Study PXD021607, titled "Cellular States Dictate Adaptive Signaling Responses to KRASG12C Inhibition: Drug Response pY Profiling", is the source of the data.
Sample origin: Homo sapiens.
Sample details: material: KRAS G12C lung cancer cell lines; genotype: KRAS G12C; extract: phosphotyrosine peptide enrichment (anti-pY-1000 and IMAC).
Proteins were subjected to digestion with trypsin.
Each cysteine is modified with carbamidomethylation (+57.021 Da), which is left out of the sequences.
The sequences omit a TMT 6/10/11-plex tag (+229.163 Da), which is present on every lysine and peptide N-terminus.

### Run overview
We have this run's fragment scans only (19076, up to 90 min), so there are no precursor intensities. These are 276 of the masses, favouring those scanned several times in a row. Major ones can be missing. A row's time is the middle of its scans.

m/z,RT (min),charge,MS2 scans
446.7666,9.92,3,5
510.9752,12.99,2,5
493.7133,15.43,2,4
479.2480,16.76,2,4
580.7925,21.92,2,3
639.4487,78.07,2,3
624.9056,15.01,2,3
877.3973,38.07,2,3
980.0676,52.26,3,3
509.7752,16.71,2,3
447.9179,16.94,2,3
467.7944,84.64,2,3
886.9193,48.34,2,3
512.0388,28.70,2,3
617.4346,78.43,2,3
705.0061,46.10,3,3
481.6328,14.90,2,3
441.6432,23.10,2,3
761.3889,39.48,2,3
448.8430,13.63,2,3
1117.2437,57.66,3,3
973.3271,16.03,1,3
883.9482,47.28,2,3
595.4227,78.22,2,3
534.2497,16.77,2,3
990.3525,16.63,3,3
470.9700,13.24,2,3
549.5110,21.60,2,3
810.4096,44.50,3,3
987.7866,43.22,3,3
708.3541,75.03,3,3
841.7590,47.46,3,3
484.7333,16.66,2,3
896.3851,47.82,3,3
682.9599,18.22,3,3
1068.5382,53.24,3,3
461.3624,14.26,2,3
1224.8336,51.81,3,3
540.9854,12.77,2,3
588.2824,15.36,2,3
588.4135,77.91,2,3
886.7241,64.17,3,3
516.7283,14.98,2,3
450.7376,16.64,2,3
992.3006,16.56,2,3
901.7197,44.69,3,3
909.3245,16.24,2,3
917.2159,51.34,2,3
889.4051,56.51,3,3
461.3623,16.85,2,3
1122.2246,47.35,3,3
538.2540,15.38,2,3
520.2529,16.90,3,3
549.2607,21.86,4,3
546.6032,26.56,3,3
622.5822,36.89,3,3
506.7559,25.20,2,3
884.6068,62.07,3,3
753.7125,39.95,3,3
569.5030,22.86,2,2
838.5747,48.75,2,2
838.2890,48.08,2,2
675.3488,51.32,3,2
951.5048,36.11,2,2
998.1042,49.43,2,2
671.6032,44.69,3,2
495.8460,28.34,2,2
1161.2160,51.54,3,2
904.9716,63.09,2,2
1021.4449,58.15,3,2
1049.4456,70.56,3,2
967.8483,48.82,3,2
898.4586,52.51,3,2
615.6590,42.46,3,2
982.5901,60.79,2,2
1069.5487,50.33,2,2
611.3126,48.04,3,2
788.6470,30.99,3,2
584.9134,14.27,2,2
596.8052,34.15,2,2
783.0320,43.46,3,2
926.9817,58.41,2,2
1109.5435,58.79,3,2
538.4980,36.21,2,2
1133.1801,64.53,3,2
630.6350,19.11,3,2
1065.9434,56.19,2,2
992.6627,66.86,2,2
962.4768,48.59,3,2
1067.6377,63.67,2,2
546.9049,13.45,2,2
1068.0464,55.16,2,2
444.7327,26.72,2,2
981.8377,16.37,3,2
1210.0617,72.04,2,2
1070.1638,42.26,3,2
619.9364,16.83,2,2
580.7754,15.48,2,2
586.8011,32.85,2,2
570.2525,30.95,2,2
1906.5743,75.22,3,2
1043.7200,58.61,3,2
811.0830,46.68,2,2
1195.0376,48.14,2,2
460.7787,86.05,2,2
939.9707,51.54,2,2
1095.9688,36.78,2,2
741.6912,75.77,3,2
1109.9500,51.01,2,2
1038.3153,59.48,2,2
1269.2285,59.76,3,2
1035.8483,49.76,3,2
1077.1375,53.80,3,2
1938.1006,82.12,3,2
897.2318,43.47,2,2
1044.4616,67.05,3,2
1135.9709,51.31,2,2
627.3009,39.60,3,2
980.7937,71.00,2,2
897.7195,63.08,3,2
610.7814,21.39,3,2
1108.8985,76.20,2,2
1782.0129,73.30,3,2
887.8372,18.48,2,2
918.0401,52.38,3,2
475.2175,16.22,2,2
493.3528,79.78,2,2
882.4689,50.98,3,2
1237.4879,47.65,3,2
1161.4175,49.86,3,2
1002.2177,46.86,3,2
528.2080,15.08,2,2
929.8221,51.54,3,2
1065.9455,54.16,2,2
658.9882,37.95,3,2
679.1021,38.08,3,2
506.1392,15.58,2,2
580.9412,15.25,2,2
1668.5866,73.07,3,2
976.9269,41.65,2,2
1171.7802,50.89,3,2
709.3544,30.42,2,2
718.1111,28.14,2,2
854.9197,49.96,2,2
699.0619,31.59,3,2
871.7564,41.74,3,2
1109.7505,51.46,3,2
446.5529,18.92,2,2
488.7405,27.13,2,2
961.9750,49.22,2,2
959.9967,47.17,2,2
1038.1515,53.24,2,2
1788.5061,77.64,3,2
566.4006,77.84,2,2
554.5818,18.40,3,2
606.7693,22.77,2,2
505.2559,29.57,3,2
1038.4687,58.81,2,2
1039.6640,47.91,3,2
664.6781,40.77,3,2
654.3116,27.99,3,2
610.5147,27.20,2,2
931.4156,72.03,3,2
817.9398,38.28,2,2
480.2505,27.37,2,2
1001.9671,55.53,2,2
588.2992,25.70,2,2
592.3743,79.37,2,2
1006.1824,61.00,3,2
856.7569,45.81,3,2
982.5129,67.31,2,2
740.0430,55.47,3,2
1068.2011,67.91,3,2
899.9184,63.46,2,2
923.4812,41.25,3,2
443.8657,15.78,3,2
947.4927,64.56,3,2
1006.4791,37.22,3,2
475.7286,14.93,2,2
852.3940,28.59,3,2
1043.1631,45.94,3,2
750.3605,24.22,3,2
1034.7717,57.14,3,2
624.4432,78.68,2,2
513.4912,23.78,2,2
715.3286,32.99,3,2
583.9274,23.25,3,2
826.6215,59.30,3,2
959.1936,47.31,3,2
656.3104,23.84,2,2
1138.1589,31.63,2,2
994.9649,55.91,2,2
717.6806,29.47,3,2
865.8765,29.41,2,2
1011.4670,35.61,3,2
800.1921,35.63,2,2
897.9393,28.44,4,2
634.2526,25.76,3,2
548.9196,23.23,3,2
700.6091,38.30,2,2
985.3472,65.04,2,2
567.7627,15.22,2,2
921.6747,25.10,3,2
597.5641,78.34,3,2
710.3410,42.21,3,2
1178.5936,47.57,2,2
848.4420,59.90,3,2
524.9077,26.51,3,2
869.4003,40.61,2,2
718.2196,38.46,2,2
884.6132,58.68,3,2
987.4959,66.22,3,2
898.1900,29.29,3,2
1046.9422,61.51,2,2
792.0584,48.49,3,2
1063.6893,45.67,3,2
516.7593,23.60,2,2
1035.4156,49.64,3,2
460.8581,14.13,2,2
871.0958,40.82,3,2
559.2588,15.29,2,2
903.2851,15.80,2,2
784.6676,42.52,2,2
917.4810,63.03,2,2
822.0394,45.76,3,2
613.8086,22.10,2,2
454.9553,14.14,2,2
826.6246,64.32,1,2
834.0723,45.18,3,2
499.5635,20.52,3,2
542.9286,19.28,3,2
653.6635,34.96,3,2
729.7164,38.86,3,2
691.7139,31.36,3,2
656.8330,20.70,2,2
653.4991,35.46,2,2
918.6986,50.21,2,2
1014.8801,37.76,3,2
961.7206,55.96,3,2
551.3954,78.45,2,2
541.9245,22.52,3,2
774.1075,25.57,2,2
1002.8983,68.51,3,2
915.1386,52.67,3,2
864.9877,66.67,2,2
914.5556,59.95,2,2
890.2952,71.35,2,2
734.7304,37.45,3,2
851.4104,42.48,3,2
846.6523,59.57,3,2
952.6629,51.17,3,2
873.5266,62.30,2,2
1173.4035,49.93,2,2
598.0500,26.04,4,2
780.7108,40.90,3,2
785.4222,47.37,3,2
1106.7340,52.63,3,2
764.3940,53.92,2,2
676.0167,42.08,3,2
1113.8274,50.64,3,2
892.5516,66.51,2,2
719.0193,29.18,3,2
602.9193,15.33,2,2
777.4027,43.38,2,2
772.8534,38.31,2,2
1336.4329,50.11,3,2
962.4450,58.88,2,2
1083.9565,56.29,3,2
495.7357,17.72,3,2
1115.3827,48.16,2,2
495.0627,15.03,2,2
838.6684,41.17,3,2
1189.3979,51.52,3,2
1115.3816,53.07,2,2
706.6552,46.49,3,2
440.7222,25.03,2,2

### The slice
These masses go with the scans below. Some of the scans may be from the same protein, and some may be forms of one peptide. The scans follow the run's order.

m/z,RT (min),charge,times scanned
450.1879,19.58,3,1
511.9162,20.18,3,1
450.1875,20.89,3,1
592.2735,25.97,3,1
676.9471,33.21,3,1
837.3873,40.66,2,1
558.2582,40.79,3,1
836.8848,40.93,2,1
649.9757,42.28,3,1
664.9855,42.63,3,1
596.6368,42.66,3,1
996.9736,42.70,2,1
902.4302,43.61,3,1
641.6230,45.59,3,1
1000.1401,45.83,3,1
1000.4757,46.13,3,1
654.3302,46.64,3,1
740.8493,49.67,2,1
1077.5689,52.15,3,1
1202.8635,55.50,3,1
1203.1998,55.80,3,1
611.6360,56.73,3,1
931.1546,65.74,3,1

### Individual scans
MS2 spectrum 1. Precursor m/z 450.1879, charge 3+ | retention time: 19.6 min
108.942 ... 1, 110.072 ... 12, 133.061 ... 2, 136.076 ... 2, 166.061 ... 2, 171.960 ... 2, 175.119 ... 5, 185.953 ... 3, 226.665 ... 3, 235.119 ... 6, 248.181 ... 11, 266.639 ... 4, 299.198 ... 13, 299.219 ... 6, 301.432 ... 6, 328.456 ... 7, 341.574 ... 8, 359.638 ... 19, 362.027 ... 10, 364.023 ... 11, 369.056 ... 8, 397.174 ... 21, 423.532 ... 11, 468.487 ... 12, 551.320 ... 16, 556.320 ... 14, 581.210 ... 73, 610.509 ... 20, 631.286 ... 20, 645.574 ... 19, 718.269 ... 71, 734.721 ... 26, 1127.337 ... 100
Peptide matches:
#1 S[+79.9663]PHHYY[+79.9663]R (0.50)
#2 S[+79.9663]PHHY[+79.9663]YR (0.35)
#3 something else (0.15)
The peaks do not settle the modification site.
Source protein: Isoform 3 of Actin-binding LIM protein 3 (ABLIM3, O94929-3) (or a close relative)
Fragment assignments (top candidate):
108.942 ... 1 unknown, 110.072 ... 12 immonium H, 133.061 ... 2 unknown, 136.076 ... 2 immonium Y, 166.061 ... 2 unknown, 171.960 ... 2 unknown, 175.119 ... 5 y1, 185.953 ... 3 unknown, 226.665 ... 3 unknown, 235.119 ... 6 PH internal, 248.181 ... 11 unknown, 266.639 ... 4 unknown, 299.198 ... 13 unknown, 299.219 ... 6 unknown, 301.432 ... 6 unknown, 328.456 ... 7 unknown, 341.574 ... 8 unknown, 359.638 ... 19 y4++, 362.027 ... 10 unknown, 364.023 ... 11 unknown, 369.056 ... 8 unknown, 397.174 ... 21 b1, 423.532 ... 11 unknown, 468.487 ... 12 unknown, 551.320 ... 16 unknown, 556.320 ... 14 unknown, 581.210 ... 73 y3, 610.509 ... 20 unknown, 631.286 ... 20 b3, 645.574 ... 19 unknown, 718.269 ... 71 y4, 734.721 ... 26 unknown, 1127.337 ... 100 unknown

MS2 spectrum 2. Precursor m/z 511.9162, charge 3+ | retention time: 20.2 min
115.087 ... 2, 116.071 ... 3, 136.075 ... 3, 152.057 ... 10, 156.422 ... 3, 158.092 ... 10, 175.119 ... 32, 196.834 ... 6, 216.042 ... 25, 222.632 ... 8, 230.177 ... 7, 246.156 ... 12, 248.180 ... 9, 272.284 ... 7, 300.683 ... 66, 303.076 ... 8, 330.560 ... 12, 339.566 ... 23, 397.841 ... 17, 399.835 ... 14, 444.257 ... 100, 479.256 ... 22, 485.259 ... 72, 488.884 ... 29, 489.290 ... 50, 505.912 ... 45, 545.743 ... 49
Peptide matches:
#1 TTGY[+79.9663]SDRPTAR (0.80)
#2 TTGYS[+79.9663]DRPTAR (0.10)
The peaks do not settle the modification site.
Source protein: ADP-ribosylation factor GTPase-activating protein 3 (ARFGAP3, Q9NP61)
Fragment assignments (top candidate):
115.087 ... 2 unknown, 116.071 ... 3 unknown, 136.075 ... 3 immonium Y, 152.057 ... 10 unknown, 156.422 ... 3 unknown, 158.092 ... 10 y1-NH3, 175.119 ... 32 y1, 196.834 ... 6 unknown, 216.042 ... 25 immonium Y(ph), 222.632 ... 8 y4++, 230.177 ... 7 unknown, 246.156 ... 12 y2, 248.180 ... 9 unknown, 272.284 ... 7 unknown, 300.683 ... 66 y5++, 303.076 ... 8 unknown, 330.560 ... 12 unknown, 339.566 ... 23 unknown, 397.841 ... 17 unknown, 399.835 ... 14 unknown, 444.257 ... 100 y4, 479.256 ... 22 p-H3PO4+++, 485.259 ... 72 unknown, 488.884 ... 29 unknown, 489.290 ... 50 b3, 505.912 ... 45 p-H2O+++, 545.743 ... 49 b7++

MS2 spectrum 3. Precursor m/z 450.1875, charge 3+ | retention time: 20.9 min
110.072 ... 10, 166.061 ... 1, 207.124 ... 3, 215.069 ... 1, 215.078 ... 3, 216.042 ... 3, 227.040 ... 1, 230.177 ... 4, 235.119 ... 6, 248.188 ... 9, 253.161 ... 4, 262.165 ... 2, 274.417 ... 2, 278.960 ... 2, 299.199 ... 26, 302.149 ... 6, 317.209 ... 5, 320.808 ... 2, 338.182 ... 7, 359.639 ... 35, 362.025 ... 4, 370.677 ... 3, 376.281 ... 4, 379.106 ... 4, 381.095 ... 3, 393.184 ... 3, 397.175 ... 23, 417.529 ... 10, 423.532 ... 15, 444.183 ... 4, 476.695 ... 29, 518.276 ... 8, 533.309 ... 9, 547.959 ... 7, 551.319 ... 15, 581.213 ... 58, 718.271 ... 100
Peptide matches:
#1 S[+79.9663]PHHY[+79.9663]YR (0.90)
#2 S[+79.9663]PHHYY[+79.9663]R (0.05)
The peaks do not settle the modification site.
Source protein: Isoform 3 of Actin-binding LIM protein 3 (ABLIM3, O94929-3) (or a close relative)
Fragment assignments (top candidate):
110.072 ... 10 immonium H, 166.061 ... 1 unknown, 207.124 ... 3 PH-CO internal, 215.069 ... 1 unknown, 215.078 ... 3 unknown, 216.042 ... 3 immonium Y(ph), 227.040 ... 1 unknown, 230.177 ... 4 unknown, 235.119 ... 6 PH internal, 248.188 ... 9 unknown, 253.161 ... 4 unknown, 262.165 ... 2 unknown, 274.417 ... 2 unknown, 278.960 ... 2 unknown, 299.199 ... 26 unknown, 302.149 ... 6 unknown, 317.209 ... 5 unknown, 320.808 ... 2 unknown, 338.182 ... 7 y2, 359.639 ... 35 y4++, 362.025 ... 4 unknown, 370.677 ... 3 unknown, 376.281 ... 4 unknown, 379.106 ... 4 unknown, 381.095 ... 3 HY[+79.9663] internal, 393.184 ... 3 unknown, 397.175 ... 23 unknown, 417.529 ... 10 p-H3PO4+++, 423.532 ... 15 unknown, 444.183 ... 4 p-H2O+++, 476.695 ... 29 y6++, 518.276 ... 8 unknown, 533.309 ... 9 b3-H3PO4, 547.959 ... 7 unknown, 551.319 ... 15 unknown, 581.213 ... 58 y3, 718.271 ... 100 y4

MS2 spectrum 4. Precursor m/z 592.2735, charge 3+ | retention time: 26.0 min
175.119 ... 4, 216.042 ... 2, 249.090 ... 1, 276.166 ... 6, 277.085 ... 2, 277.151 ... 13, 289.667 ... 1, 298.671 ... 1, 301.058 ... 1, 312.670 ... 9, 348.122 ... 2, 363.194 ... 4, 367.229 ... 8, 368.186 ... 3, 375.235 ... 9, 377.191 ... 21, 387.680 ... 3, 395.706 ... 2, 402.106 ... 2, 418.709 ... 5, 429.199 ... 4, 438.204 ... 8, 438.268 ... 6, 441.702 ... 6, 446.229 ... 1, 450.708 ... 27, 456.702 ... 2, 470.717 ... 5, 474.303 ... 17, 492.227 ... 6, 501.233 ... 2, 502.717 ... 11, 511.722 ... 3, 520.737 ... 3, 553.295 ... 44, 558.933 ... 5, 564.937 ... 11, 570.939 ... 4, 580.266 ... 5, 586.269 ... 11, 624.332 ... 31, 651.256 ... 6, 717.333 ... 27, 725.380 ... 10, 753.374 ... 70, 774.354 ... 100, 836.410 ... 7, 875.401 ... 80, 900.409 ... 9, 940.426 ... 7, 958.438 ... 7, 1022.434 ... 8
Peptide matches:
#1 HADAEM[+15.9949]TGY[+79.9663]VVTR (0.99)
Source protein: Mitogen-activated protein kinase 13 (MAPK13, O15264)
Fragment assignments:
175.119 ... 4 y1, 216.042 ... 2 immonium Y(ph), 249.090 ... 1 M[+15.9949]T internal, 276.166 ... 6 y2, 277.085 ... 2 EM[+15.9949] internal, 277.151 ... 13 b3++, 289.667 ... 1 unknown, 298.671 ... 1 unknown, 301.058 ... 1 GY[+79.9663] internal, 312.670 ... 9 b4++, 348.122 ... 2 AEM[+15.9949] internal, 363.194 ... 4 unknown, 367.229 ... 8 b1, 368.186 ... 3 b5-H2O++, 375.235 ... 9 y3, 377.191 ... 21 b5++, 387.680 ... 3 y6++, 395.706 ... 2 unknown, 402.106 ... 2 TGY[+79.9663] internal, 418.709 ... 5 unknown, 429.199 ... 4 y7-H2O++, 438.204 ... 8 y7++, 438.268 ... 6 b2, 441.702 ... 6 b6-H2O++, 446.229 ... 1 unknown, 450.708 ... 27 b6++, 456.702 ... 2 unknown, 470.717 ... 5 unknown, 474.303 ... 17 y4, 492.227 ... 6 b7-H2O++, 501.233 ... 2 b7++, 502.717 ... 11 y8-H2O++, 511.722 ... 3 y8++, 520.737 ... 3 b8-H2O++, 553.295 ... 44 b3, 558.933 ... 5 unknown, 564.937 ... 11 unknown, 570.939 ... 4 p-CH4SO+++, 580.266 ... 5 unknown, 586.269 ... 11 p-H2O+++, 624.332 ... 31 b4, 651.256 ... 6 b9++, 717.333 ... 27 y5, 725.380 ... 10 a5, 753.374 ... 70 b5, 774.354 ... 100 y6, 836.410 ... 7 b6-CH4SO, 875.401 ... 80 y7, 900.409 ... 9 b6, 940.426 ... 7 unknown, 958.438 ... 7 y8-CH4SO, 1022.434 ... 8 y8

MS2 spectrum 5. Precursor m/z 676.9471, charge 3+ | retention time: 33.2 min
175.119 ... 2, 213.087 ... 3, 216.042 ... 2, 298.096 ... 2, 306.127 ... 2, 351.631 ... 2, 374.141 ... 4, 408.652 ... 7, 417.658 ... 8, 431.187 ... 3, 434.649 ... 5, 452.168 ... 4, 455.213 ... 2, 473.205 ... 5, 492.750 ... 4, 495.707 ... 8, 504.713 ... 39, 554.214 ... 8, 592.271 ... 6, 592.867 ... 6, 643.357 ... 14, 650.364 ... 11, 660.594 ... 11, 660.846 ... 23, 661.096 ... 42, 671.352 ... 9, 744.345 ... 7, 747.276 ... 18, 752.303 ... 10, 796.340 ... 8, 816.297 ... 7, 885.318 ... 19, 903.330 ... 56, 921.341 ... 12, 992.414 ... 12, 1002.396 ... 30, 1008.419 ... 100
Peptide matches:
#1 Y[+79.9663]CNSSVPDLEHCHT via the M+1 peak (0.90)
Source protein: Leucine-rich repeat transmembrane protein FLRT2 (FLRT2, O43155)
Fragment assignments:
175.119 ... 2 unknown, 213.087 ... 3 PD internal, 216.042 ... 2 immonium Y(ph), 298.096 ... 2 HC internal, 306.127 ... 2 unknown, 351.631 ... 2 unknown, 374.141 ... 4 unknown, 408.652 ... 7 unknown, 417.658 ... 8 unknown, 431.187 ... 3 unknown, 434.649 ... 5 unknown, 452.168 ... 4 unknown, 455.213 ... 2 PDLE internal, 473.205 ... 5 b1, 492.750 ... 4 unknown, 495.707 ... 8 y8-H2O++, 504.713 ... 39 y8++, 554.214 ... 8 y4, 592.271 ... 6 PDLEH internal, 592.867 ... 6 unknown, 643.357 ... 14 unknown, 650.364 ... 11 unknown, 660.594 ... 11 unknown, 660.846 ... 23 unknown, 661.096 ... 42 unknown, 671.352 ... 9 unknown, 744.345 ... 7 unknown, 747.276 ... 18 b3, 752.303 ... 10 PDLEHC internal, 796.340 ... 8 y6, 816.297 ... 7 b4-H2O, 885.318 ... 19 unknown, 903.330 ... 56 b5-H2O, 921.341 ... 12 b5, 992.414 ... 12 unknown, 1002.396 ... 30 b6-H2O, 1008.419 ... 100 y8

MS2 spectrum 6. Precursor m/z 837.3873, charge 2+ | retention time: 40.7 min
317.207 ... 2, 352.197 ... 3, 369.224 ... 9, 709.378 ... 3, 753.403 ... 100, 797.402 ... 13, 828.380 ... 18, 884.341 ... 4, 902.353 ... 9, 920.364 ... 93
Peptide matches:
#1 SSSY[+79.9663]ADPWTPPR via the M+1 peak (0.80)
#2 something else (0.20)
Source protein: Isoform 3 of Actin-binding LIM protein 3 (ABLIM3, O94929-3) (or a close relative), if the peptide is right
Fragment assignments:
317.207 ... 2 b1, 352.197 ... 3 y3-NH3, 369.224 ... 9 y3, 709.378 ... 3 unknown, 753.403 ... 100 y6, 797.402 ... 13 unknown, 828.380 ... 18 p-NH3++, 884.341 ... 4 unknown, 902.353 ... 9 b6-H2O, 920.364 ... 93 b6

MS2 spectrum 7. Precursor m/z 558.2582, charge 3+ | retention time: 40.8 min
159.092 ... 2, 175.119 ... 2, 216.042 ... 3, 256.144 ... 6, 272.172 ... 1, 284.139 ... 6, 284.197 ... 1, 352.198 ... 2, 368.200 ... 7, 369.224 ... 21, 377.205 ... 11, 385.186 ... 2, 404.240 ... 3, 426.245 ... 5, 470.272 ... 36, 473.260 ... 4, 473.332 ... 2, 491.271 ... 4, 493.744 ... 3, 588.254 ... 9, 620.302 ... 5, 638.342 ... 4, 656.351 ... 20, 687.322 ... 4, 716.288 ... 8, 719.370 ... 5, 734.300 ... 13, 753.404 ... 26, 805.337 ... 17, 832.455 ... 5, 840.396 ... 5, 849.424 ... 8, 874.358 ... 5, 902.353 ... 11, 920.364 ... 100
Peptide matches:
#1 SSSY[+79.9663]ADPWTPPR (0.99)
Source protein: Isoform 3 of Actin-binding LIM protein 3 (ABLIM3, O94929-3) (or a close relative)
Fragment assignments:
159.092 ... 2 immonium W, 175.119 ... 2 y1, 216.042 ... 3 immonium Y(ph), 256.144 ... 6 PW-CO internal, 272.172 ... 1 y2, 284.139 ... 6 PW internal, 284.197 ... 1 unknown, 352.198 ... 2 y3-NH3, 368.200 ... 7 y6-H2O++, 369.224 ... 21 y3, 377.205 ... 11 y6++, 385.186 ... 2 PWT internal, 404.240 ... 3 unknown, 426.245 ... 5 unknown, 470.272 ... 36 y4, 473.260 ... 4 b3-H2O, 473.332 ... 2 unknown, 491.271 ... 4 b3, 493.744 ... 3 unknown, 588.254 ... 9 unknown, 620.302 ... 5 unknown, 638.342 ... 4 y5-H2O, 656.351 ... 20 y5, 687.322 ... 4 unknown, 716.288 ... 8 b4-H2O, 719.370 ... 5 unknown, 734.300 ... 13 b4, 753.404 ... 26 y6, 805.337 ... 17 b5, 832.455 ... 5 unknown, 840.396 ... 5 unknown, 849.424 ... 8 unknown, 874.358 ... 5 unknown, 902.353 ... 11 b6-H2O, 920.364 ... 100 b6

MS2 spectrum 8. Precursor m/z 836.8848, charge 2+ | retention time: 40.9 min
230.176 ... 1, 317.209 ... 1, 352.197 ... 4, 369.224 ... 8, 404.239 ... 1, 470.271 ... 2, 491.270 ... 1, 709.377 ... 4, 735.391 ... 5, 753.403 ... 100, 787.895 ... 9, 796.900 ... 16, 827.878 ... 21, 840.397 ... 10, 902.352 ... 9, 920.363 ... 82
The same neutral mass as scan 7, in a different charge state and at about the same time. The peaks in common include that scan's b3, b6, y3, y4 and y6.
Peptide matches:
#1 SSSY[+79.9663]ADPWTPPR (0.90)
Source protein: Isoform 3 of Actin-binding LIM protein 3 (ABLIM3, O94929-3) (or a close relative)
Fragment assignments:
230.176 ... 1 unknown, 317.209 ... 1 unknown, 352.197 ... 4 y3-NH3, 369.224 ... 8 y3, 404.239 ... 1 b2, 470.271 ... 2 y4, 491.270 ... 1 b3, 709.377 ... 4 unknown, 735.391 ... 5 y6-H2O, 753.403 ... 100 y6, 787.895 ... 9 p-H3PO4++, 796.900 ... 16 unknown, 827.878 ... 21 p-H2O++, 840.397 ... 10 unknown, 902.352 ... 9 b6-H2O, 920.363 ... 82 b6

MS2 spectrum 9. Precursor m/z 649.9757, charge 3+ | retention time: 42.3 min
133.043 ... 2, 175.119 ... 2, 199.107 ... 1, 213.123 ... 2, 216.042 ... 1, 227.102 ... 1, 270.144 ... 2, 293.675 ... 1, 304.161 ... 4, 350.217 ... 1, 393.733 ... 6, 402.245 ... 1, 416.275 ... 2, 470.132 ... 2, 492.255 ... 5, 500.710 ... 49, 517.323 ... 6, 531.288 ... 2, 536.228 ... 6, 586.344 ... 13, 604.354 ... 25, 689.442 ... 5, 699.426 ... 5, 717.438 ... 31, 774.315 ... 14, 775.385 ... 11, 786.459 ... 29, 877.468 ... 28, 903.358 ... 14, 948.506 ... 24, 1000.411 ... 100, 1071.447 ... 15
Peptide matches:
#1 SVTSLCAPEY[+79.9663]ENIR (0.99)
Source protein: FYVE, RhoGEF and PH domain-containing protein 6 (FGD6, Q6ZV73)
Fragment assignments:
133.043 ... 2 immonium C(cam), 175.119 ... 2 y1, 199.107 ... 1 PE-CO internal, 213.123 ... 2 unknown, 216.042 ... 1 immonium Y(ph), 227.102 ... 1 PE internal, 270.144 ... 2 unknown, 293.675 ... 1 unknown, 304.161 ... 4 unknown, 350.217 ... 1 unknown, 393.733 ... 6 unknown, 402.245 ... 1 y3, 416.275 ... 2 b2, 470.132 ... 2 PEY[+79.9663] internal, 492.255 ... 5 unknown, 500.710 ... 49 y7++, 517.323 ... 6 b3, 531.288 ... 2 y4, 536.228 ... 6 y8++, 586.344 ... 13 b4-H2O, 604.354 ... 25 b4, 689.442 ... 5 a5, 699.426 ... 5 b5-H2O, 717.438 ... 31 b5, 774.315 ... 14 y5, 775.385 ... 11 unknown, 786.459 ... 29 unknown, 877.468 ... 28 b6, 903.358 ... 14 y6, 948.506 ... 24 b7, 1000.411 ... 100 y7, 1071.447 ... 15 y8

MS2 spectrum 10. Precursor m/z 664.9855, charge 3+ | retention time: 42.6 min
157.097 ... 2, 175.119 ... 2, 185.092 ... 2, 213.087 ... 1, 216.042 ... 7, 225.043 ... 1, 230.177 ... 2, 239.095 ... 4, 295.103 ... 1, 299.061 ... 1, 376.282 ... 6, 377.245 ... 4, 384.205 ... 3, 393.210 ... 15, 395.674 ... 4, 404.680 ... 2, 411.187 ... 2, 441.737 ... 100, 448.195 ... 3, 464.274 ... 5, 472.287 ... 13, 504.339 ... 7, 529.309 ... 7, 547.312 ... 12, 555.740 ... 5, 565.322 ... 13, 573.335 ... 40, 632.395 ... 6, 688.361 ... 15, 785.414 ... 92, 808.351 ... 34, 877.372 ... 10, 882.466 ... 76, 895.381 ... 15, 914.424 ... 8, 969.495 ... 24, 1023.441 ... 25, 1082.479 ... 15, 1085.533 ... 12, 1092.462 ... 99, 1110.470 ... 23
Peptide matches:
#1 FSTY[+79.9663]SQSPPDTPSLR via the M+1 peak (0.99)
Source protein: Rho family-interacting cell polarization regulator 1 (RIPOR1, Q6ZS17)
Fragment assignments:
157.097 ... 2 SP-CO internal, 175.119 ... 2 y1, 185.092 ... 2 SP internal, 213.087 ... 1 PD internal, 216.042 ... 7 immonium Y(ph), 225.043 ... 1 unknown, 230.177 ... 2 unknown, 239.095 ... 4 unknown, 295.103 ... 1 unknown, 299.061 ... 1 unknown, 376.282 ... 6 unknown, 377.245 ... 4 unknown, 384.205 ... 3 y7-H2O++, 393.210 ... 15 y7++, 395.674 ... 4 unknown, 404.680 ... 2 unknown, 411.187 ... 2 PPDT internal, 441.737 ... 100 y8++, 448.195 ... 3 unknown, 464.274 ... 5 b2, 472.287 ... 13 y4, 504.339 ... 7 unknown, 529.309 ... 7 unknown, 547.312 ... 12 b3-H2O, 555.740 ... 5 unknown, 565.322 ... 13 b3, 573.335 ... 40 y5, 632.395 ... 6 unknown, 688.361 ... 15 y6, 785.414 ... 92 y7, 808.351 ... 34 b4, 877.372 ... 10 b5-H2O, 882.466 ... 76 y8, 895.381 ... 15 b5, 914.424 ... 8 unknown, 969.495 ... 24 y9, 1023.441 ... 25 b6, 1082.479 ... 15 a7, 1085.533 ... 12 unknown, 1092.462 ... 99 b7-H2O, 1110.470 ... 23 b7

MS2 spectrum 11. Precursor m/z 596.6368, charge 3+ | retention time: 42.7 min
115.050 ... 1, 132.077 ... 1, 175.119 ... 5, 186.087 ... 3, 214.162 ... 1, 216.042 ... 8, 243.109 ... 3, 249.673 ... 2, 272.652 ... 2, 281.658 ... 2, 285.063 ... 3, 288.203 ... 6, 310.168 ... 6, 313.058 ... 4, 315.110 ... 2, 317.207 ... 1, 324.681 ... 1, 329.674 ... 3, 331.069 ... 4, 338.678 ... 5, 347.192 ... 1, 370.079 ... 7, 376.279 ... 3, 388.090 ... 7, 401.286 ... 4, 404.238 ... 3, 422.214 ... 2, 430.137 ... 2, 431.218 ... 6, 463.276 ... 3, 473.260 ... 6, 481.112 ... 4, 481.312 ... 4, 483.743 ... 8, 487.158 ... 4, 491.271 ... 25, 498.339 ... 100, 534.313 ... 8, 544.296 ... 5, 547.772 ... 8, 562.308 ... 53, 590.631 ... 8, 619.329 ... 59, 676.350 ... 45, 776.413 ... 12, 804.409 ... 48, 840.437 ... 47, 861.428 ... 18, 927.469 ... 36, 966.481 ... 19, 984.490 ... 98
Peptide matches:
#1 SSSAGGQGSY[+79.9663]VPLLR (0.99)
Source protein: Lipolysis-stimulated lipoprotein receptor (LSR, Q86X29)
Fragment assignments:
115.050 ... 1 GG internal, 132.077 ... 1 unknown, 175.119 ... 5 y1, 186.087 ... 3 GQ internal, 214.162 ... 1 unknown, 216.042 ... 8 immonium Y(ph), 243.109 ... 3 GGQ internal, 249.673 ... 2 y4++, 272.652 ... 2 unknown, 281.658 ... 2 unknown, 285.063 ... 3 unknown, 288.203 ... 6 y2, 310.168 ... 6 unknown, 313.058 ... 4 SY[+79.9663]-H2O internal, 315.110 ... 2 unknown, 317.207 ... 1 b1, 324.681 ... 1 unknown, 329.674 ... 3 unknown, 331.069 ... 4 SY[+79.9663] internal, 338.678 ... 5 unknown, 347.192 ... 1 unknown, 370.079 ... 7 GSY[+79.9663]-H2O internal, 376.279 ... 3 unknown, 388.090 ... 7 GSY[+79.9663] internal, 401.286 ... 4 y3, 404.238 ... 3 b2, 422.214 ... 2 unknown, 430.137 ... 2 SY[+79.9663]V internal, 431.218 ... 6 unknown, 463.276 ... 3 a3, 473.260 ... 6 b3-H2O, 481.112 ... 4 unknown, 481.312 ... 4 y4-NH3, 483.743 ... 8 y8-H2O++, 487.158 ... 4 GSY[+79.9663]V internal, 491.271 ... 25 b3, 498.339 ... 100 y4, 534.313 ... 8 a4, 544.296 ... 5 b4-H2O, 547.772 ... 8 y9-H2O++, 562.308 ... 53 b4, 590.631 ... 8 p-H2O+++, 619.329 ... 59 b5, 676.350 ... 45 b6, 776.413 ... 12 a7, 804.409 ... 48 b7, 840.437 ... 47 y6, 861.428 ... 18 b8, 927.469 ... 36 y7, 966.481 ... 19 y8-H2O, 984.490 ... 98 y8

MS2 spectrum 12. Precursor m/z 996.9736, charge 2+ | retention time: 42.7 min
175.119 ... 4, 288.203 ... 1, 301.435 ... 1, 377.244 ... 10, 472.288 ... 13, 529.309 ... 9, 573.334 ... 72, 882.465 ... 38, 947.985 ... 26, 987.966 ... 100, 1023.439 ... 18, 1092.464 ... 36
Peptide matches:
#1 FSTY[+79.9663]SQSPPDTPSLR via the M+1 peak (0.90)
Source protein: Rho family-interacting cell polarization regulator 1 (RIPOR1, Q6ZS17)
Fragment assignments:
175.119 ... 4 y1, 288.203 ... 1 y2, 301.435 ... 1 unknown, 377.244 ... 10 unknown, 472.288 ... 13 y4, 529.309 ... 9 unknown, 573.334 ... 72 y5, 882.465 ... 38 y8, 947.985 ... 26 unknown, 987.966 ... 100 p-NH3++, 1023.439 ... 18 b6, 1092.464 ... 36 b7-H2O

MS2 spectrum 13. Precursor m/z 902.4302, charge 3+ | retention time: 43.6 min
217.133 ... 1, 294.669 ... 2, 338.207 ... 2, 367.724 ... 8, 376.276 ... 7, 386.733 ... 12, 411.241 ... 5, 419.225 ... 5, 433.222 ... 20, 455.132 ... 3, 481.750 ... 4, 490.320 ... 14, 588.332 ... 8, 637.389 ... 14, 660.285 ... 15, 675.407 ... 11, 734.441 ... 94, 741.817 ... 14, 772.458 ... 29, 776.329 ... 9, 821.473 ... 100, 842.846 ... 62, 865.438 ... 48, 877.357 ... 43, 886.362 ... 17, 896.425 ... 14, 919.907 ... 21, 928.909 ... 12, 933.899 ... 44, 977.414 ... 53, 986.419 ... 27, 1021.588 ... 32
Peptide matches:
#1 SRDYNPY[+79.9663]NYSDSISPFNK (0.90)
#2 SRDYNPYNY[+79.9663]SDSISPFNK (0.10)
The peaks do not settle the modification site.
Source protein: CLIP-associating protein 2 (CLASP2, O75122)
Fragment assignments (top candidate):
217.133 ... 1 unknown, 294.669 ... 2 b3++, 338.207 ... 2 unknown, 367.724 ... 8 y4++, 376.276 ... 7 y1, 386.733 ... 12 unknown, 411.241 ... 5 y5++, 419.225 ... 5 unknown, 433.222 ... 20 b5++, 455.132 ... 3 NPY[+79.9663] internal, 481.750 ... 4 b6++, 490.320 ... 14 y2, 588.332 ... 8 b3, 637.389 ... 14 y3, 660.285 ... 15 b8++, 675.407 ... 11 unknown, 734.441 ... 94 y4, 741.817 ... 14 b9++, 772.458 ... 29 unknown, 776.329 ... 9 b10-H2O++, 821.473 ... 100 y5, 842.846 ... 62 b11++, 865.438 ... 48 b5, 877.357 ... 43 b12-H2O++, 886.362 ... 17 b12++, 896.425 ... 14 p-H2O+++, 919.907 ... 21 unknown, 928.909 ... 12 unknown, 933.899 ... 44 b13-H2O++, 977.414 ... 53 b14-H2O++, 986.419 ... 27 b14++, 1021.588 ... 32 y7

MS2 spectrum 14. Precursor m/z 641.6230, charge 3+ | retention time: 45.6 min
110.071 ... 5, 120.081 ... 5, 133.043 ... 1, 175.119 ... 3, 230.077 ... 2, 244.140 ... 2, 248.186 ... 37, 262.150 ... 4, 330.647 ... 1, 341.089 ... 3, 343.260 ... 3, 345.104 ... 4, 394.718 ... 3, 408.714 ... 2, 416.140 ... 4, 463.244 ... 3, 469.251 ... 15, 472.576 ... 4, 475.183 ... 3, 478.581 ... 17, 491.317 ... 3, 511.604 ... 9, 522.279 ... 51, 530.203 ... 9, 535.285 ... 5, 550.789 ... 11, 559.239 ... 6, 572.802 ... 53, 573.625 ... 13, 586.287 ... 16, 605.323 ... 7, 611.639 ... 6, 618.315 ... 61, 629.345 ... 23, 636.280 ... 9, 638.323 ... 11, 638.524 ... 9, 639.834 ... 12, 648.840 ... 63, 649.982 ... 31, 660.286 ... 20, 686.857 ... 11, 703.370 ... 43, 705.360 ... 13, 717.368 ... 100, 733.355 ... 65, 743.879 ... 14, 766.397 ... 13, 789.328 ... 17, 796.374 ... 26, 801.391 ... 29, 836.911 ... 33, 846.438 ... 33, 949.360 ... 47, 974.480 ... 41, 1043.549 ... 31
Peptide matches:
#1 LY[+79.9663]FLQCETCHSR (0.99)
Source protein: Eukaryotic translation initiation factor 2 subunit 2 (EIF2S2, P20042)
Fragment assignments:
110.071 ... 5 immonium H, 120.081 ... 5 immonium F, 133.043 ... 1 immonium C(cam), 175.119 ... 3 y1, 230.077 ... 2 unknown, 244.140 ... 2 y2-H2O, 248.186 ... 37 unknown, 262.150 ... 4 y2, 330.647 ... 1 y5++, 341.089 ... 3 unknown, 343.260 ... 3 unknown, 345.104 ... 4 unknown, 394.718 ... 3 unknown, 408.714 ... 2 unknown, 416.140 ... 4 unknown, 463.244 ... 3 unknown, 469.251 ... 15 unknown, 472.576 ... 4 unknown, 475.183 ... 3 y7++, 478.581 ... 17 unknown, 491.317 ... 3 unknown, 511.604 ... 9 unknown, 522.279 ... 51 unknown, 530.203 ... 9 y8-H2O++, 535.285 ... 5 unknown, 550.789 ... 11 unknown, 559.239 ... 6 y4, 572.802 ... 53 unknown, 573.625 ... 13 unknown, 586.287 ... 16 b2, 605.323 ... 7 unknown, 611.639 ... 6 unknown, 618.315 ... 61 unknown, 629.345 ... 23 unknown, 636.280 ... 9 unknown, 638.323 ... 11 unknown, 638.524 ... 9 unknown, 639.834 ... 12 unknown, 648.840 ... 63 unknown, 649.982 ... 31 unknown, 660.286 ... 20 y5, 686.857 ... 11 unknown, 703.370 ... 43 unknown, 705.360 ... 13 a3, 717.368 ... 100 unknown, 733.355 ... 65 b3, 743.879 ... 14 unknown, 766.397 ... 13 unknown, 789.328 ... 17 y6, 796.374 ... 26 unknown, 801.391 ... 29 unknown, 836.911 ... 33 unknown, 846.438 ... 33 b4, 949.360 ... 47 y7, 974.480 ... 41 unknown, 1043.549 ... 31 unknown

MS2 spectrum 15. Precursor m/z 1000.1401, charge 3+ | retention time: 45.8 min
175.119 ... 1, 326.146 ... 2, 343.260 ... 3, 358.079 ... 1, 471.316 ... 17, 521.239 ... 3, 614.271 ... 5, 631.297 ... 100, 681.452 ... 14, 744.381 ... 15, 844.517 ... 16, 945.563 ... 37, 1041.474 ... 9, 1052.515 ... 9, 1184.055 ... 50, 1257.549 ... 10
Peptide matches:
#1 LQPIYTPNGGINY[+79.9663]TDCHIPNNMR via the M+1 peak (0.80)
#2 something else (0.20)
Source protein: Leucine-rich repeat transmembrane protein FLRT2 (FLRT2, O43155), if the peptide is right
Fragment assignments:
175.119 ... 1 y1, 326.146 ... 2 PNN internal, 343.260 ... 3 b1, 358.079 ... 1 NY[+79.9663] internal, 471.316 ... 17 b2, 521.239 ... 3 y8++, 614.271 ... 5 y5-NH3, 631.297 ... 100 y5, 681.452 ... 14 b4, 744.381 ... 15 y6, 844.517 ... 16 b5, 945.563 ... 37 b6, 1041.474 ... 9 y8, 1052.515 ... 9 unknown, 1184.055 ... 50 b18++, 1257.549 ... 10 y10

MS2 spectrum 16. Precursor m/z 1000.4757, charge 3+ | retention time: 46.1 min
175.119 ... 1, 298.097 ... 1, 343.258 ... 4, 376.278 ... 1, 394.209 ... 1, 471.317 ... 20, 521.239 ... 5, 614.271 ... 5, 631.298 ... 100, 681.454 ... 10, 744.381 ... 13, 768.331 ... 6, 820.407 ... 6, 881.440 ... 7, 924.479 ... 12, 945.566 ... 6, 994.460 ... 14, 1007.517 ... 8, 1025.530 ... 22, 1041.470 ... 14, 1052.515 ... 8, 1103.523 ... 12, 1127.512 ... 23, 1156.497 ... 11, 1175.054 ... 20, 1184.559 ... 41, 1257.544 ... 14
Peptide matches:
#1 LQPIY[+79.9663]TPNGGINYTDCHIPNNMR via the M+2 peak (0.95)
Source protein: Leucine-rich repeat transmembrane protein FLRT2 (FLRT2, O43155)
Fragment assignments:
175.119 ... 1 y1, 298.097 ... 1 CH internal, 343.258 ... 4 b1, 376.278 ... 1 unknown, 394.209 ... 1 unknown, 471.317 ... 20 b2, 521.239 ... 5 y8++, 614.271 ... 5 y5-NH3, 631.298 ... 100 y5, 681.454 ... 10 b4, 744.381 ... 13 y6, 768.331 ... 6 unknown, 820.407 ... 6 unknown, 881.440 ... 7 y7, 924.479 ... 12 b5, 945.566 ... 6 unknown, 994.460 ... 14 unknown, 1007.517 ... 8 b6-H2O, 1025.530 ... 22 b6, 1041.470 ... 14 y8, 1052.515 ... 8 unknown, 1103.523 ... 12 unknown, 1127.512 ... 23 b17++, 1156.497 ... 11 y9, 1175.054 ... 20 b18-H2O++, 1184.559 ... 41 unknown, 1257.544 ... 14 y10

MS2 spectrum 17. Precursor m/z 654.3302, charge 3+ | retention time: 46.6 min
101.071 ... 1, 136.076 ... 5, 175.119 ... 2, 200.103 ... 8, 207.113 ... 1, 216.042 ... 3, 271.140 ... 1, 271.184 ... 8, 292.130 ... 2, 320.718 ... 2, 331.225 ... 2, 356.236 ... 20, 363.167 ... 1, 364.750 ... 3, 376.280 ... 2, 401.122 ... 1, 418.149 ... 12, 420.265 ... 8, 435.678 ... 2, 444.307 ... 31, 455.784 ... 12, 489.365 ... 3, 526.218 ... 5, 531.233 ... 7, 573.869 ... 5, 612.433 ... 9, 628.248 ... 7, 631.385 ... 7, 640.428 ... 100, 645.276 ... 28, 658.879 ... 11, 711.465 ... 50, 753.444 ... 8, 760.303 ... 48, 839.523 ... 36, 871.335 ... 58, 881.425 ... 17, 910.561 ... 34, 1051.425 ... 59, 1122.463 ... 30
Peptide matches:
#1 TLPVAQAYQDNLY[+79.9663]R (0.99)
Source protein: Protein TANC2 (TANC2, Q9HCD6)
Fragment assignments:
101.071 ... 1 immonium Q, 136.076 ... 5 immonium Y, 175.119 ... 2 y1, 200.103 ... 8 AQ internal, 207.113 ... 1 unknown, 216.042 ... 3 immonium Y(ph), 271.140 ... 1 AQA internal, 271.184 ... 8 unknown, 292.130 ... 2 YQ internal, 320.718 ... 2 unknown, 331.225 ... 2 unknown, 356.236 ... 20 unknown, 363.167 ... 1 QAY internal, 364.750 ... 3 unknown, 376.280 ... 2 unknown, 401.122 ... 1 y2-NH3, 418.149 ... 12 y2, 420.265 ... 8 unknown, 435.678 ... 2 y6-H2O++, 444.307 ... 31 b2, 455.784 ... 12 unknown, 489.365 ... 3 unknown, 526.218 ... 5 y7++, 531.233 ... 7 y3, 573.869 ... 5 unknown, 612.433 ... 9 a4, 628.248 ... 7 y4-NH3, 631.385 ... 7 unknown, 640.428 ... 100 b4, 645.276 ... 28 y4, 658.879 ... 11 unknown, 711.465 ... 50 b5, 753.444 ... 8 unknown, 760.303 ... 48 y5, 839.523 ... 36 b6, 871.335 ... 58 y6-NH3, 881.425 ... 17 unknown, 910.561 ... 34 b7, 1051.425 ... 59 y7, 1122.463 ... 30 y8

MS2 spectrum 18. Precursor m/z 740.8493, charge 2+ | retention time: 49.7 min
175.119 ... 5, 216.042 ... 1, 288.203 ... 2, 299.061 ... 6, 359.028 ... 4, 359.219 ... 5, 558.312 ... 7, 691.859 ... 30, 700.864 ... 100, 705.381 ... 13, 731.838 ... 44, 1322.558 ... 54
Peptide matches:
#1 EQAFY[+79.9663]NMLR (0.99)
Source protein: Rho family-interacting cell polarization regulator 1 (RIPOR1, Q6ZS17)
Fragment assignments:
175.119 ... 5 y1, 216.042 ... 1 immonium Y(ph), 288.203 ... 2 y2, 299.061 ... 6 unknown, 359.028 ... 4 unknown, 359.219 ... 5 b1, 558.312 ... 7 b3, 691.859 ... 30 p-H3PO4++, 700.864 ... 100 unknown, 705.381 ... 13 b4, 731.838 ... 44 p-H2O++, 1322.558 ... 54 unknown

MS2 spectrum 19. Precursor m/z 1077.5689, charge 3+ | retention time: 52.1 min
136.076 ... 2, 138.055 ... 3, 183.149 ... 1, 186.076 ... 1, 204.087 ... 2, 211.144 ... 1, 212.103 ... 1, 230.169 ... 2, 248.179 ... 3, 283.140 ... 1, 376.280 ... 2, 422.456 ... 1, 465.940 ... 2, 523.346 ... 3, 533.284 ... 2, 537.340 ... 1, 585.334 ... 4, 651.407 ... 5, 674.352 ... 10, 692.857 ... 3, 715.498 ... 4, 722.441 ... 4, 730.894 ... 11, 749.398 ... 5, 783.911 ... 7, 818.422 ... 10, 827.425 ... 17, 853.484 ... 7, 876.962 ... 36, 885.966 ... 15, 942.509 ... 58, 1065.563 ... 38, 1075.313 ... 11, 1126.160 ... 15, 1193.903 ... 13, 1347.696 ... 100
Peptide matches:
#1 KQPAGNY[+79.9663]SLSSVLPNAPDMAQFK (0.98)
Source protein: ADP-ribosylation factor GTPase-activating protein 3 (ARFGAP3, Q9NP61)
Fragment assignments:
136.076 ... 2 immonium Y, 138.055 ... 3 unknown, 183.149 ... 1 LP-CO internal, 186.076 ... 1 unknown, 204.087 ... 2 unknown, 211.144 ... 1 LP internal, 212.103 ... 1 PN internal, 230.169 ... 2 cleaved tag, 248.179 ... 3 unknown, 283.140 ... 1 PNA internal, 376.280 ... 2 y1, 422.456 ... 1 unknown, 465.940 ... 2 unknown, 523.346 ... 3 y2, 533.284 ... 2 y7++, 537.340 ... 1 unknown, 585.334 ... 4 unknown, 651.407 ... 5 y3, 674.352 ... 10 y10++, 692.857 ... 3 b8++, 715.498 ... 4 unknown, 722.441 ... 4 y4, 730.894 ... 11 y11++, 749.398 ... 5 b9++, 783.911 ... 7 b10-H2O++, 818.422 ... 10 unknown, 827.425 ... 17 b11-H2O++, 853.484 ... 7 y5, 876.962 ... 36 b12-H2O++, 885.966 ... 15 b12++, 942.509 ... 58 b13++, 1065.563 ... 38 y7, 1075.313 ... 11 unknown, 1126.160 ... 15 unknown, 1193.903 ... 13 unknown, 1347.696 ... 100 y10

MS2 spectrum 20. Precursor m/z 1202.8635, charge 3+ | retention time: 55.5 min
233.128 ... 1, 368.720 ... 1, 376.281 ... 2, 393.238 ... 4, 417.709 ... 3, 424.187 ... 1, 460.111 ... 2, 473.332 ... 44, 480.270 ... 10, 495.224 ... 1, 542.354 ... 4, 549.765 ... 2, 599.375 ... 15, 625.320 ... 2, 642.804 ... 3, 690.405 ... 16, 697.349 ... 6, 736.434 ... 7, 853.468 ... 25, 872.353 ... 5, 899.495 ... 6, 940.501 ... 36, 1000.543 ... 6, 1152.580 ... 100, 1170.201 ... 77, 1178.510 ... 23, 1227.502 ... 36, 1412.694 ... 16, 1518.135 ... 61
Peptide matches:
#1 YSPIYSPDPYYASESEY[+79.9663]WTYHGS[+79.9663]PK via the M+1 peak (0.50)
#2 YSPIYSPDPYY[+79.9663]ASESEYWTYHGS[+79.9663]PK via the M+1 peak (0.20)
#3 YSPIYSPDPYYASES[+79.9663]EYWTYHGS[+79.9663]PK via the M+1 peak (0.15)
#4 YSPIYSPDPY[+79.9663]YASESEYWTYHGS[+79.9663]PK via the M+1 peak (0.05)
The peaks do not settle the modification site.
Source protein: Isoform 3 of Actin-binding LIM protein 3 (ABLIM3, O94929-3) (or a close relative)
Fragment assignments (top candidate):
233.128 ... 1 unknown, 368.720 ... 1 y5-H3PO4++, 376.281 ... 2 y1, 393.238 ... 4 b1, 417.709 ... 3 y5++, 424.187 ... 1 PYY internal, 460.111 ... 2 SEY[+79.9663] internal, 473.332 ... 44 y2, 480.270 ... 10 b2, 495.224 ... 1 PYYA internal, 542.354 ... 4 y3-H3PO4, 549.765 ... 2 y7++, 599.375 ... 15 y4-H3PO4, 625.320 ... 2 unknown, 642.804 ... 3 y8++, 690.405 ... 16 b4, 697.349 ... 6 y4, 736.434 ... 7 y5-H3PO4, 853.468 ... 25 b5, 872.353 ... 5 y11++, 899.495 ... 6 y6-H3PO4, 940.501 ... 36 b6, 1000.543 ... 6 y7-H3PO4, 1152.580 ... 100 b8, 1170.201 ... 77 unknown, 1178.510 ... 23 y17-H3PO4++, 1227.502 ... 36 y17++, 1412.694 ... 16 b10, 1518.135 ... 61 b23-H3PO4++

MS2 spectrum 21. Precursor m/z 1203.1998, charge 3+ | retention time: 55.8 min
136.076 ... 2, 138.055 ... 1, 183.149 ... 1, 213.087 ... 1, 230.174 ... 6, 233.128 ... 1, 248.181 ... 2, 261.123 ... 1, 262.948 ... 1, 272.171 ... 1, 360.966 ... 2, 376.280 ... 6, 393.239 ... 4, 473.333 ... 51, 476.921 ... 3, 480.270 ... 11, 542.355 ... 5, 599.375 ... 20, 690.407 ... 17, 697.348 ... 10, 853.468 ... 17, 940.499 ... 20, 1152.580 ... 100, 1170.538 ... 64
Peptide matches:
#1 YSPIYSPDPYYASESEY[+79.9663]WTYHGS[+79.9663]PK via the M+2 peak (0.30)
#2 YSPIYSPDPYY[+79.9663]ASESEYWTYHGS[+79.9663]PK via the M+2 peak (0.15)
#3 YSPIYSPDPY[+79.9663]YASESEYWTYHGS[+79.9663]PK via the M+2 peak (0.15)
#4 YSPIYSPDPYYASESEYWTY[+79.9663]HGS[+79.9663]PK via the M+2 peak (0.15)
#5 something else (0.25)
The peaks do not settle the modification site.
Source protein: Isoform 3 of Actin-binding LIM protein 3 (ABLIM3, O94929-3) (or a close relative), if the peptide is right
Fragment assignments (top candidate):
136.076 ... 2 immonium Y, 138.055 ... 1 unknown, 183.149 ... 1 unknown, 213.087 ... 1 PD internal, 230.174 ... 6 unknown, 233.128 ... 1 PY-CO internal, 248.181 ... 2 unknown, 261.123 ... 1 PY internal, 262.948 ... 1 unknown, 272.171 ... 1 unknown, 360.966 ... 2 unknown, 376.280 ... 6 y1, 393.239 ... 4 b1, 473.333 ... 51 y2, 476.921 ... 3 unknown, 480.270 ... 11 b2, 542.355 ... 5 y3-H3PO4, 599.375 ... 20 y4-H3PO4, 690.407 ... 17 b4, 697.348 ... 10 y4, 853.468 ... 17 b5, 940.499 ... 20 b6, 1152.580 ... 100 b8, 1170.538 ... 64 unknown

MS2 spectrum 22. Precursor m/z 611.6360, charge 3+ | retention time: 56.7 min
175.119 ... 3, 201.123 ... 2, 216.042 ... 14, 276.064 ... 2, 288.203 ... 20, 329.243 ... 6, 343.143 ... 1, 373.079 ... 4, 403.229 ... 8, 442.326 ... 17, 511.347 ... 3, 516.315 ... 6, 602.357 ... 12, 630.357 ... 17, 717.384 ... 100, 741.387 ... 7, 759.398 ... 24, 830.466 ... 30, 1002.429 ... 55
Peptide matches:
#1 VICDIY[+79.9663]ENLDLR via the M+1 peak (0.99)
Source protein: Isoform 3 of Actin-binding LIM protein 3 (ABLIM3, O94929-3) (or a close relative)
Fragment assignments:
175.119 ... 3 y1, 201.123 ... 2 unknown, 216.042 ... 14 immonium Y(ph), 276.064 ... 2 CD internal, 288.203 ... 20 y2, 329.243 ... 6 b1, 343.143 ... 1 unknown, 373.079 ... 4 Y[+79.9663]E internal, 403.229 ... 8 y3, 442.326 ... 17 b2, 511.347 ... 3 unknown, 516.315 ... 6 y4, 602.357 ... 12 b3, 630.357 ... 17 y5, 717.384 ... 100 b4, 741.387 ... 7 y6-H2O, 759.398 ... 24 y6, 830.466 ... 30 b5, 1002.429 ... 55 y7

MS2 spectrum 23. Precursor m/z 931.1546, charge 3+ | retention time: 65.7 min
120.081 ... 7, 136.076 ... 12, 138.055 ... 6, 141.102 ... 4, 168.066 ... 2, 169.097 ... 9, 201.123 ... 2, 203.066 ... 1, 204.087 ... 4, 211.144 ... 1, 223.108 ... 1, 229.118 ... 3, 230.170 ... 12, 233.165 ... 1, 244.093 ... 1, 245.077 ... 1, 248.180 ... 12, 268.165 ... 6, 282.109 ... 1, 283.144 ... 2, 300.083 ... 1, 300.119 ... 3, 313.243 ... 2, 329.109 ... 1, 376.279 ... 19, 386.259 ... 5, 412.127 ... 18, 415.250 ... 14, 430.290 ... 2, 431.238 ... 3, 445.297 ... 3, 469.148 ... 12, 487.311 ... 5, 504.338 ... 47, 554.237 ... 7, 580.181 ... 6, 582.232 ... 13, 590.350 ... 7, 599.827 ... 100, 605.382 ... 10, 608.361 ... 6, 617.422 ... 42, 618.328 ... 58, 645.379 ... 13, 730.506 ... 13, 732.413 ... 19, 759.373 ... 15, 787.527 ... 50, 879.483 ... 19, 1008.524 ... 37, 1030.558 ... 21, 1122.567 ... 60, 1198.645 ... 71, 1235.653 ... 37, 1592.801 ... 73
Peptide matches:
#1 SLSQSFENLLDEPAY[+79.9663]GLIQK via the M+1 peak (0.99)
Source protein: Isoform 2 of TBC1 domain family member 15 (TBC1D15, Q8TC07-2) (or a close relative)
Fragment assignments:
120.081 ... 7 immonium F, 136.076 ... 12 immonium Y, 138.055 ... 6 unknown, 141.102 ... 4 PA-CO internal, 168.066 ... 2 unknown, 169.097 ... 9 PA internal, 201.123 ... 2 LS internal, 203.066 ... 1 unknown, 204.087 ... 4 unknown, 211.144 ... 1 unknown, 223.108 ... 1 unknown, 229.118 ... 3 LD internal, 230.170 ... 12 cleaved tag, 233.165 ... 1 unknown, 244.093 ... 1 EN internal, 245.077 ... 1 DE internal, 248.180 ... 12 unknown, 268.165 ... 6 unknown, 282.109 ... 1 unknown, 283.144 ... 2 unknown, 300.083 ... 1 unknown, 300.119 ... 3 unknown, 313.243 ... 2 unknown, 329.109 ... 1 unknown, 376.279 ... 19 y1, 386.259 ... 5 unknown, 412.127 ... 18 PAY[+79.9663] internal, 415.250 ... 14 unknown, 430.290 ... 2 b2, 431.238 ... 3 unknown, 445.297 ... 3 unknown, 469.148 ... 12 PAY[+79.9663]G internal, 487.311 ... 5 y2-NH3, 504.338 ... 47 y2, 554.237 ... 7 unknown, 580.181 ... 6 unknown, 582.232 ... 13 PAY[+79.9663]GL internal, 590.350 ... 7 unknown, 599.827 ... 100 y8++, 605.382 ... 10 unknown, 608.361 ... 6 unknown, 617.422 ... 42 y3, 618.328 ... 58 unknown, 645.379 ... 13 b4, 730.506 ... 13 y4, 732.413 ... 19 b5, 759.373 ... 15 unknown, 787.527 ... 50 y5, 879.483 ... 19 b6, 1008.524 ... 37 b7, 1030.558 ... 21 y6, 1122.567 ... 60 b8, 1198.645 ... 71 y8, 1235.653 ... 37 b9, 1592.801 ... 73 b12

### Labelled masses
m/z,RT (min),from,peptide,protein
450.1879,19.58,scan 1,S[+79.9663]PHHYY[+79.9663]R (site uncertain),ABLIM3 (or a close relative)
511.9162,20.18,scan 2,TTGY[+79.9663]SDRPTAR (site uncertain),ARFGAP3
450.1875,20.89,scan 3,S[+79.9663]PHHY[+79.9663]YR (site uncertain),ABLIM3 (or a close relative)
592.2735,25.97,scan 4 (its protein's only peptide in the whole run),HADAEM[+15.9949]TGY[+79.9663]VVTR,MAPK13 (rests on one peptide)
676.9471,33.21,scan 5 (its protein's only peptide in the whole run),Y[+79.9663]CNSSVPDLEHCHT via the M+1 peak,FLRT2 (rests on one peptide)
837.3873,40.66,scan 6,SSSY[+79.9663]ADPWTPPR via the M+1 peak (uncertain),"ABLIM3 (or a close relative), if the peptide is right"
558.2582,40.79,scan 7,SSSY[+79.9663]ADPWTPPR,ABLIM3 (or a close relative)
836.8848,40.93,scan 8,SSSY[+79.9663]ADPWTPPR,ABLIM3 (or a close relative)
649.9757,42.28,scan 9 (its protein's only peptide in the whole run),SVTSLCAPEY[+79.9663]ENIR,FGD6 (rests on one peptide)
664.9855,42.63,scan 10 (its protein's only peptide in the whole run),FSTY[+79.9663]SQSPPDTPSLR via the M+1 peak,RIPOR1 (rests on one peptide)
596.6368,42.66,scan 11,SSSAGGQGSY[+79.9663]VPLLR,LSR
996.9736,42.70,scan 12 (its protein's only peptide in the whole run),FSTY[+79.9663]SQSPPDTPSLR via the M+1 peak,RIPOR1 (rests on one peptide)
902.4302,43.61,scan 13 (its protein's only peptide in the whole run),SRDYNPY[+79.9663]NYSDSISPFNK (site uncertain),CLASP2 (rests on one peptide)
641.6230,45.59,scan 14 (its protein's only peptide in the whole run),LY[+79.9663]FLQCETCHSR,EIF2S2 (rests on one peptide)
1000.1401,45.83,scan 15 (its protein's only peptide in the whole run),LQPIYTPNGGINY[+79.9663]TDCHIPNNMR via the M+1 peak (uncertain),"FLRT2, if the peptide is right (rests on one peptide)"
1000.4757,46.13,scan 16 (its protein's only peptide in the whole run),LQPIY[+79.9663]TPNGGINYTDCHIPNNMR via the M+2 peak,FLRT2 (rests on one peptide)
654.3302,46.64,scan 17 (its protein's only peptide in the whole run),TLPVAQAYQDNLY[+79.9663]R,TANC2 (rests on one peptide)
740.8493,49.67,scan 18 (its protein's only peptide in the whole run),EQAFY[+79.9663]NMLR,RIPOR1 (rests on one peptide)
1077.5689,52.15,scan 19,KQPAGNY[+79.9663]SLSSVLPNAPDMAQFK,ARFGAP3
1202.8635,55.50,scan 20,YSPIYSPDPYYASESEY[+79.9663]WTYHGS[+79.9663]PK via the M+1 peak (site uncertain),ABLIM3 (or a close relative)
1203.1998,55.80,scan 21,YSPIYSPDPYYASESEY[+79.9663]WTYHGS[+79.9663]PK via the M+2 peak (only a guess),"ABLIM3 (or a close relative), if the peptide is right"
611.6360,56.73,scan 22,VICDIY[+79.9663]ENLDLR via the M+1 peak,ABLIM3 (or a close relative)
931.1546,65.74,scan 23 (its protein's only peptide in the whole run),SLSQSFENLLDEPAY[+79.9663]GLIQK via the M+1 peak,TBC1D15 (or a close relative) (rests on one peptide)

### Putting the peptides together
- Scans 1, 3, 7, 8, 20 and 22: 4 peptides of Isoform 3 of Actin-binding LIM protein 3 (ABLIM3, O94929-3). These scans cover residues 294-305, 332-338, 376-400 and 440-451 of its 588 residues. Each could also come from a close relative. Scans 6 and 21 may belong here too.
- Scans 2 and 19: 2 peptides of ADP-ribosylation factor GTPase-activating protein 3 (ARFGAP3, Q9NP61). These scans cover residues 393-403 and 467-489 of its 516 residues.
- Scans 5 and 16: 2 peptides of Leucine-rich repeat transmembrane protein FLRT2 (FLRT2, O43155). These scans cover residues 624-660 of its 660 residues. Scan 15 may belong here too.
- Scans 10, 12 and 18: 2 peptides of Rho family-interacting cell polarization regulator 1 (RIPOR1, Q6ZS17). These scans cover residues 345-368 of its 1223 residues.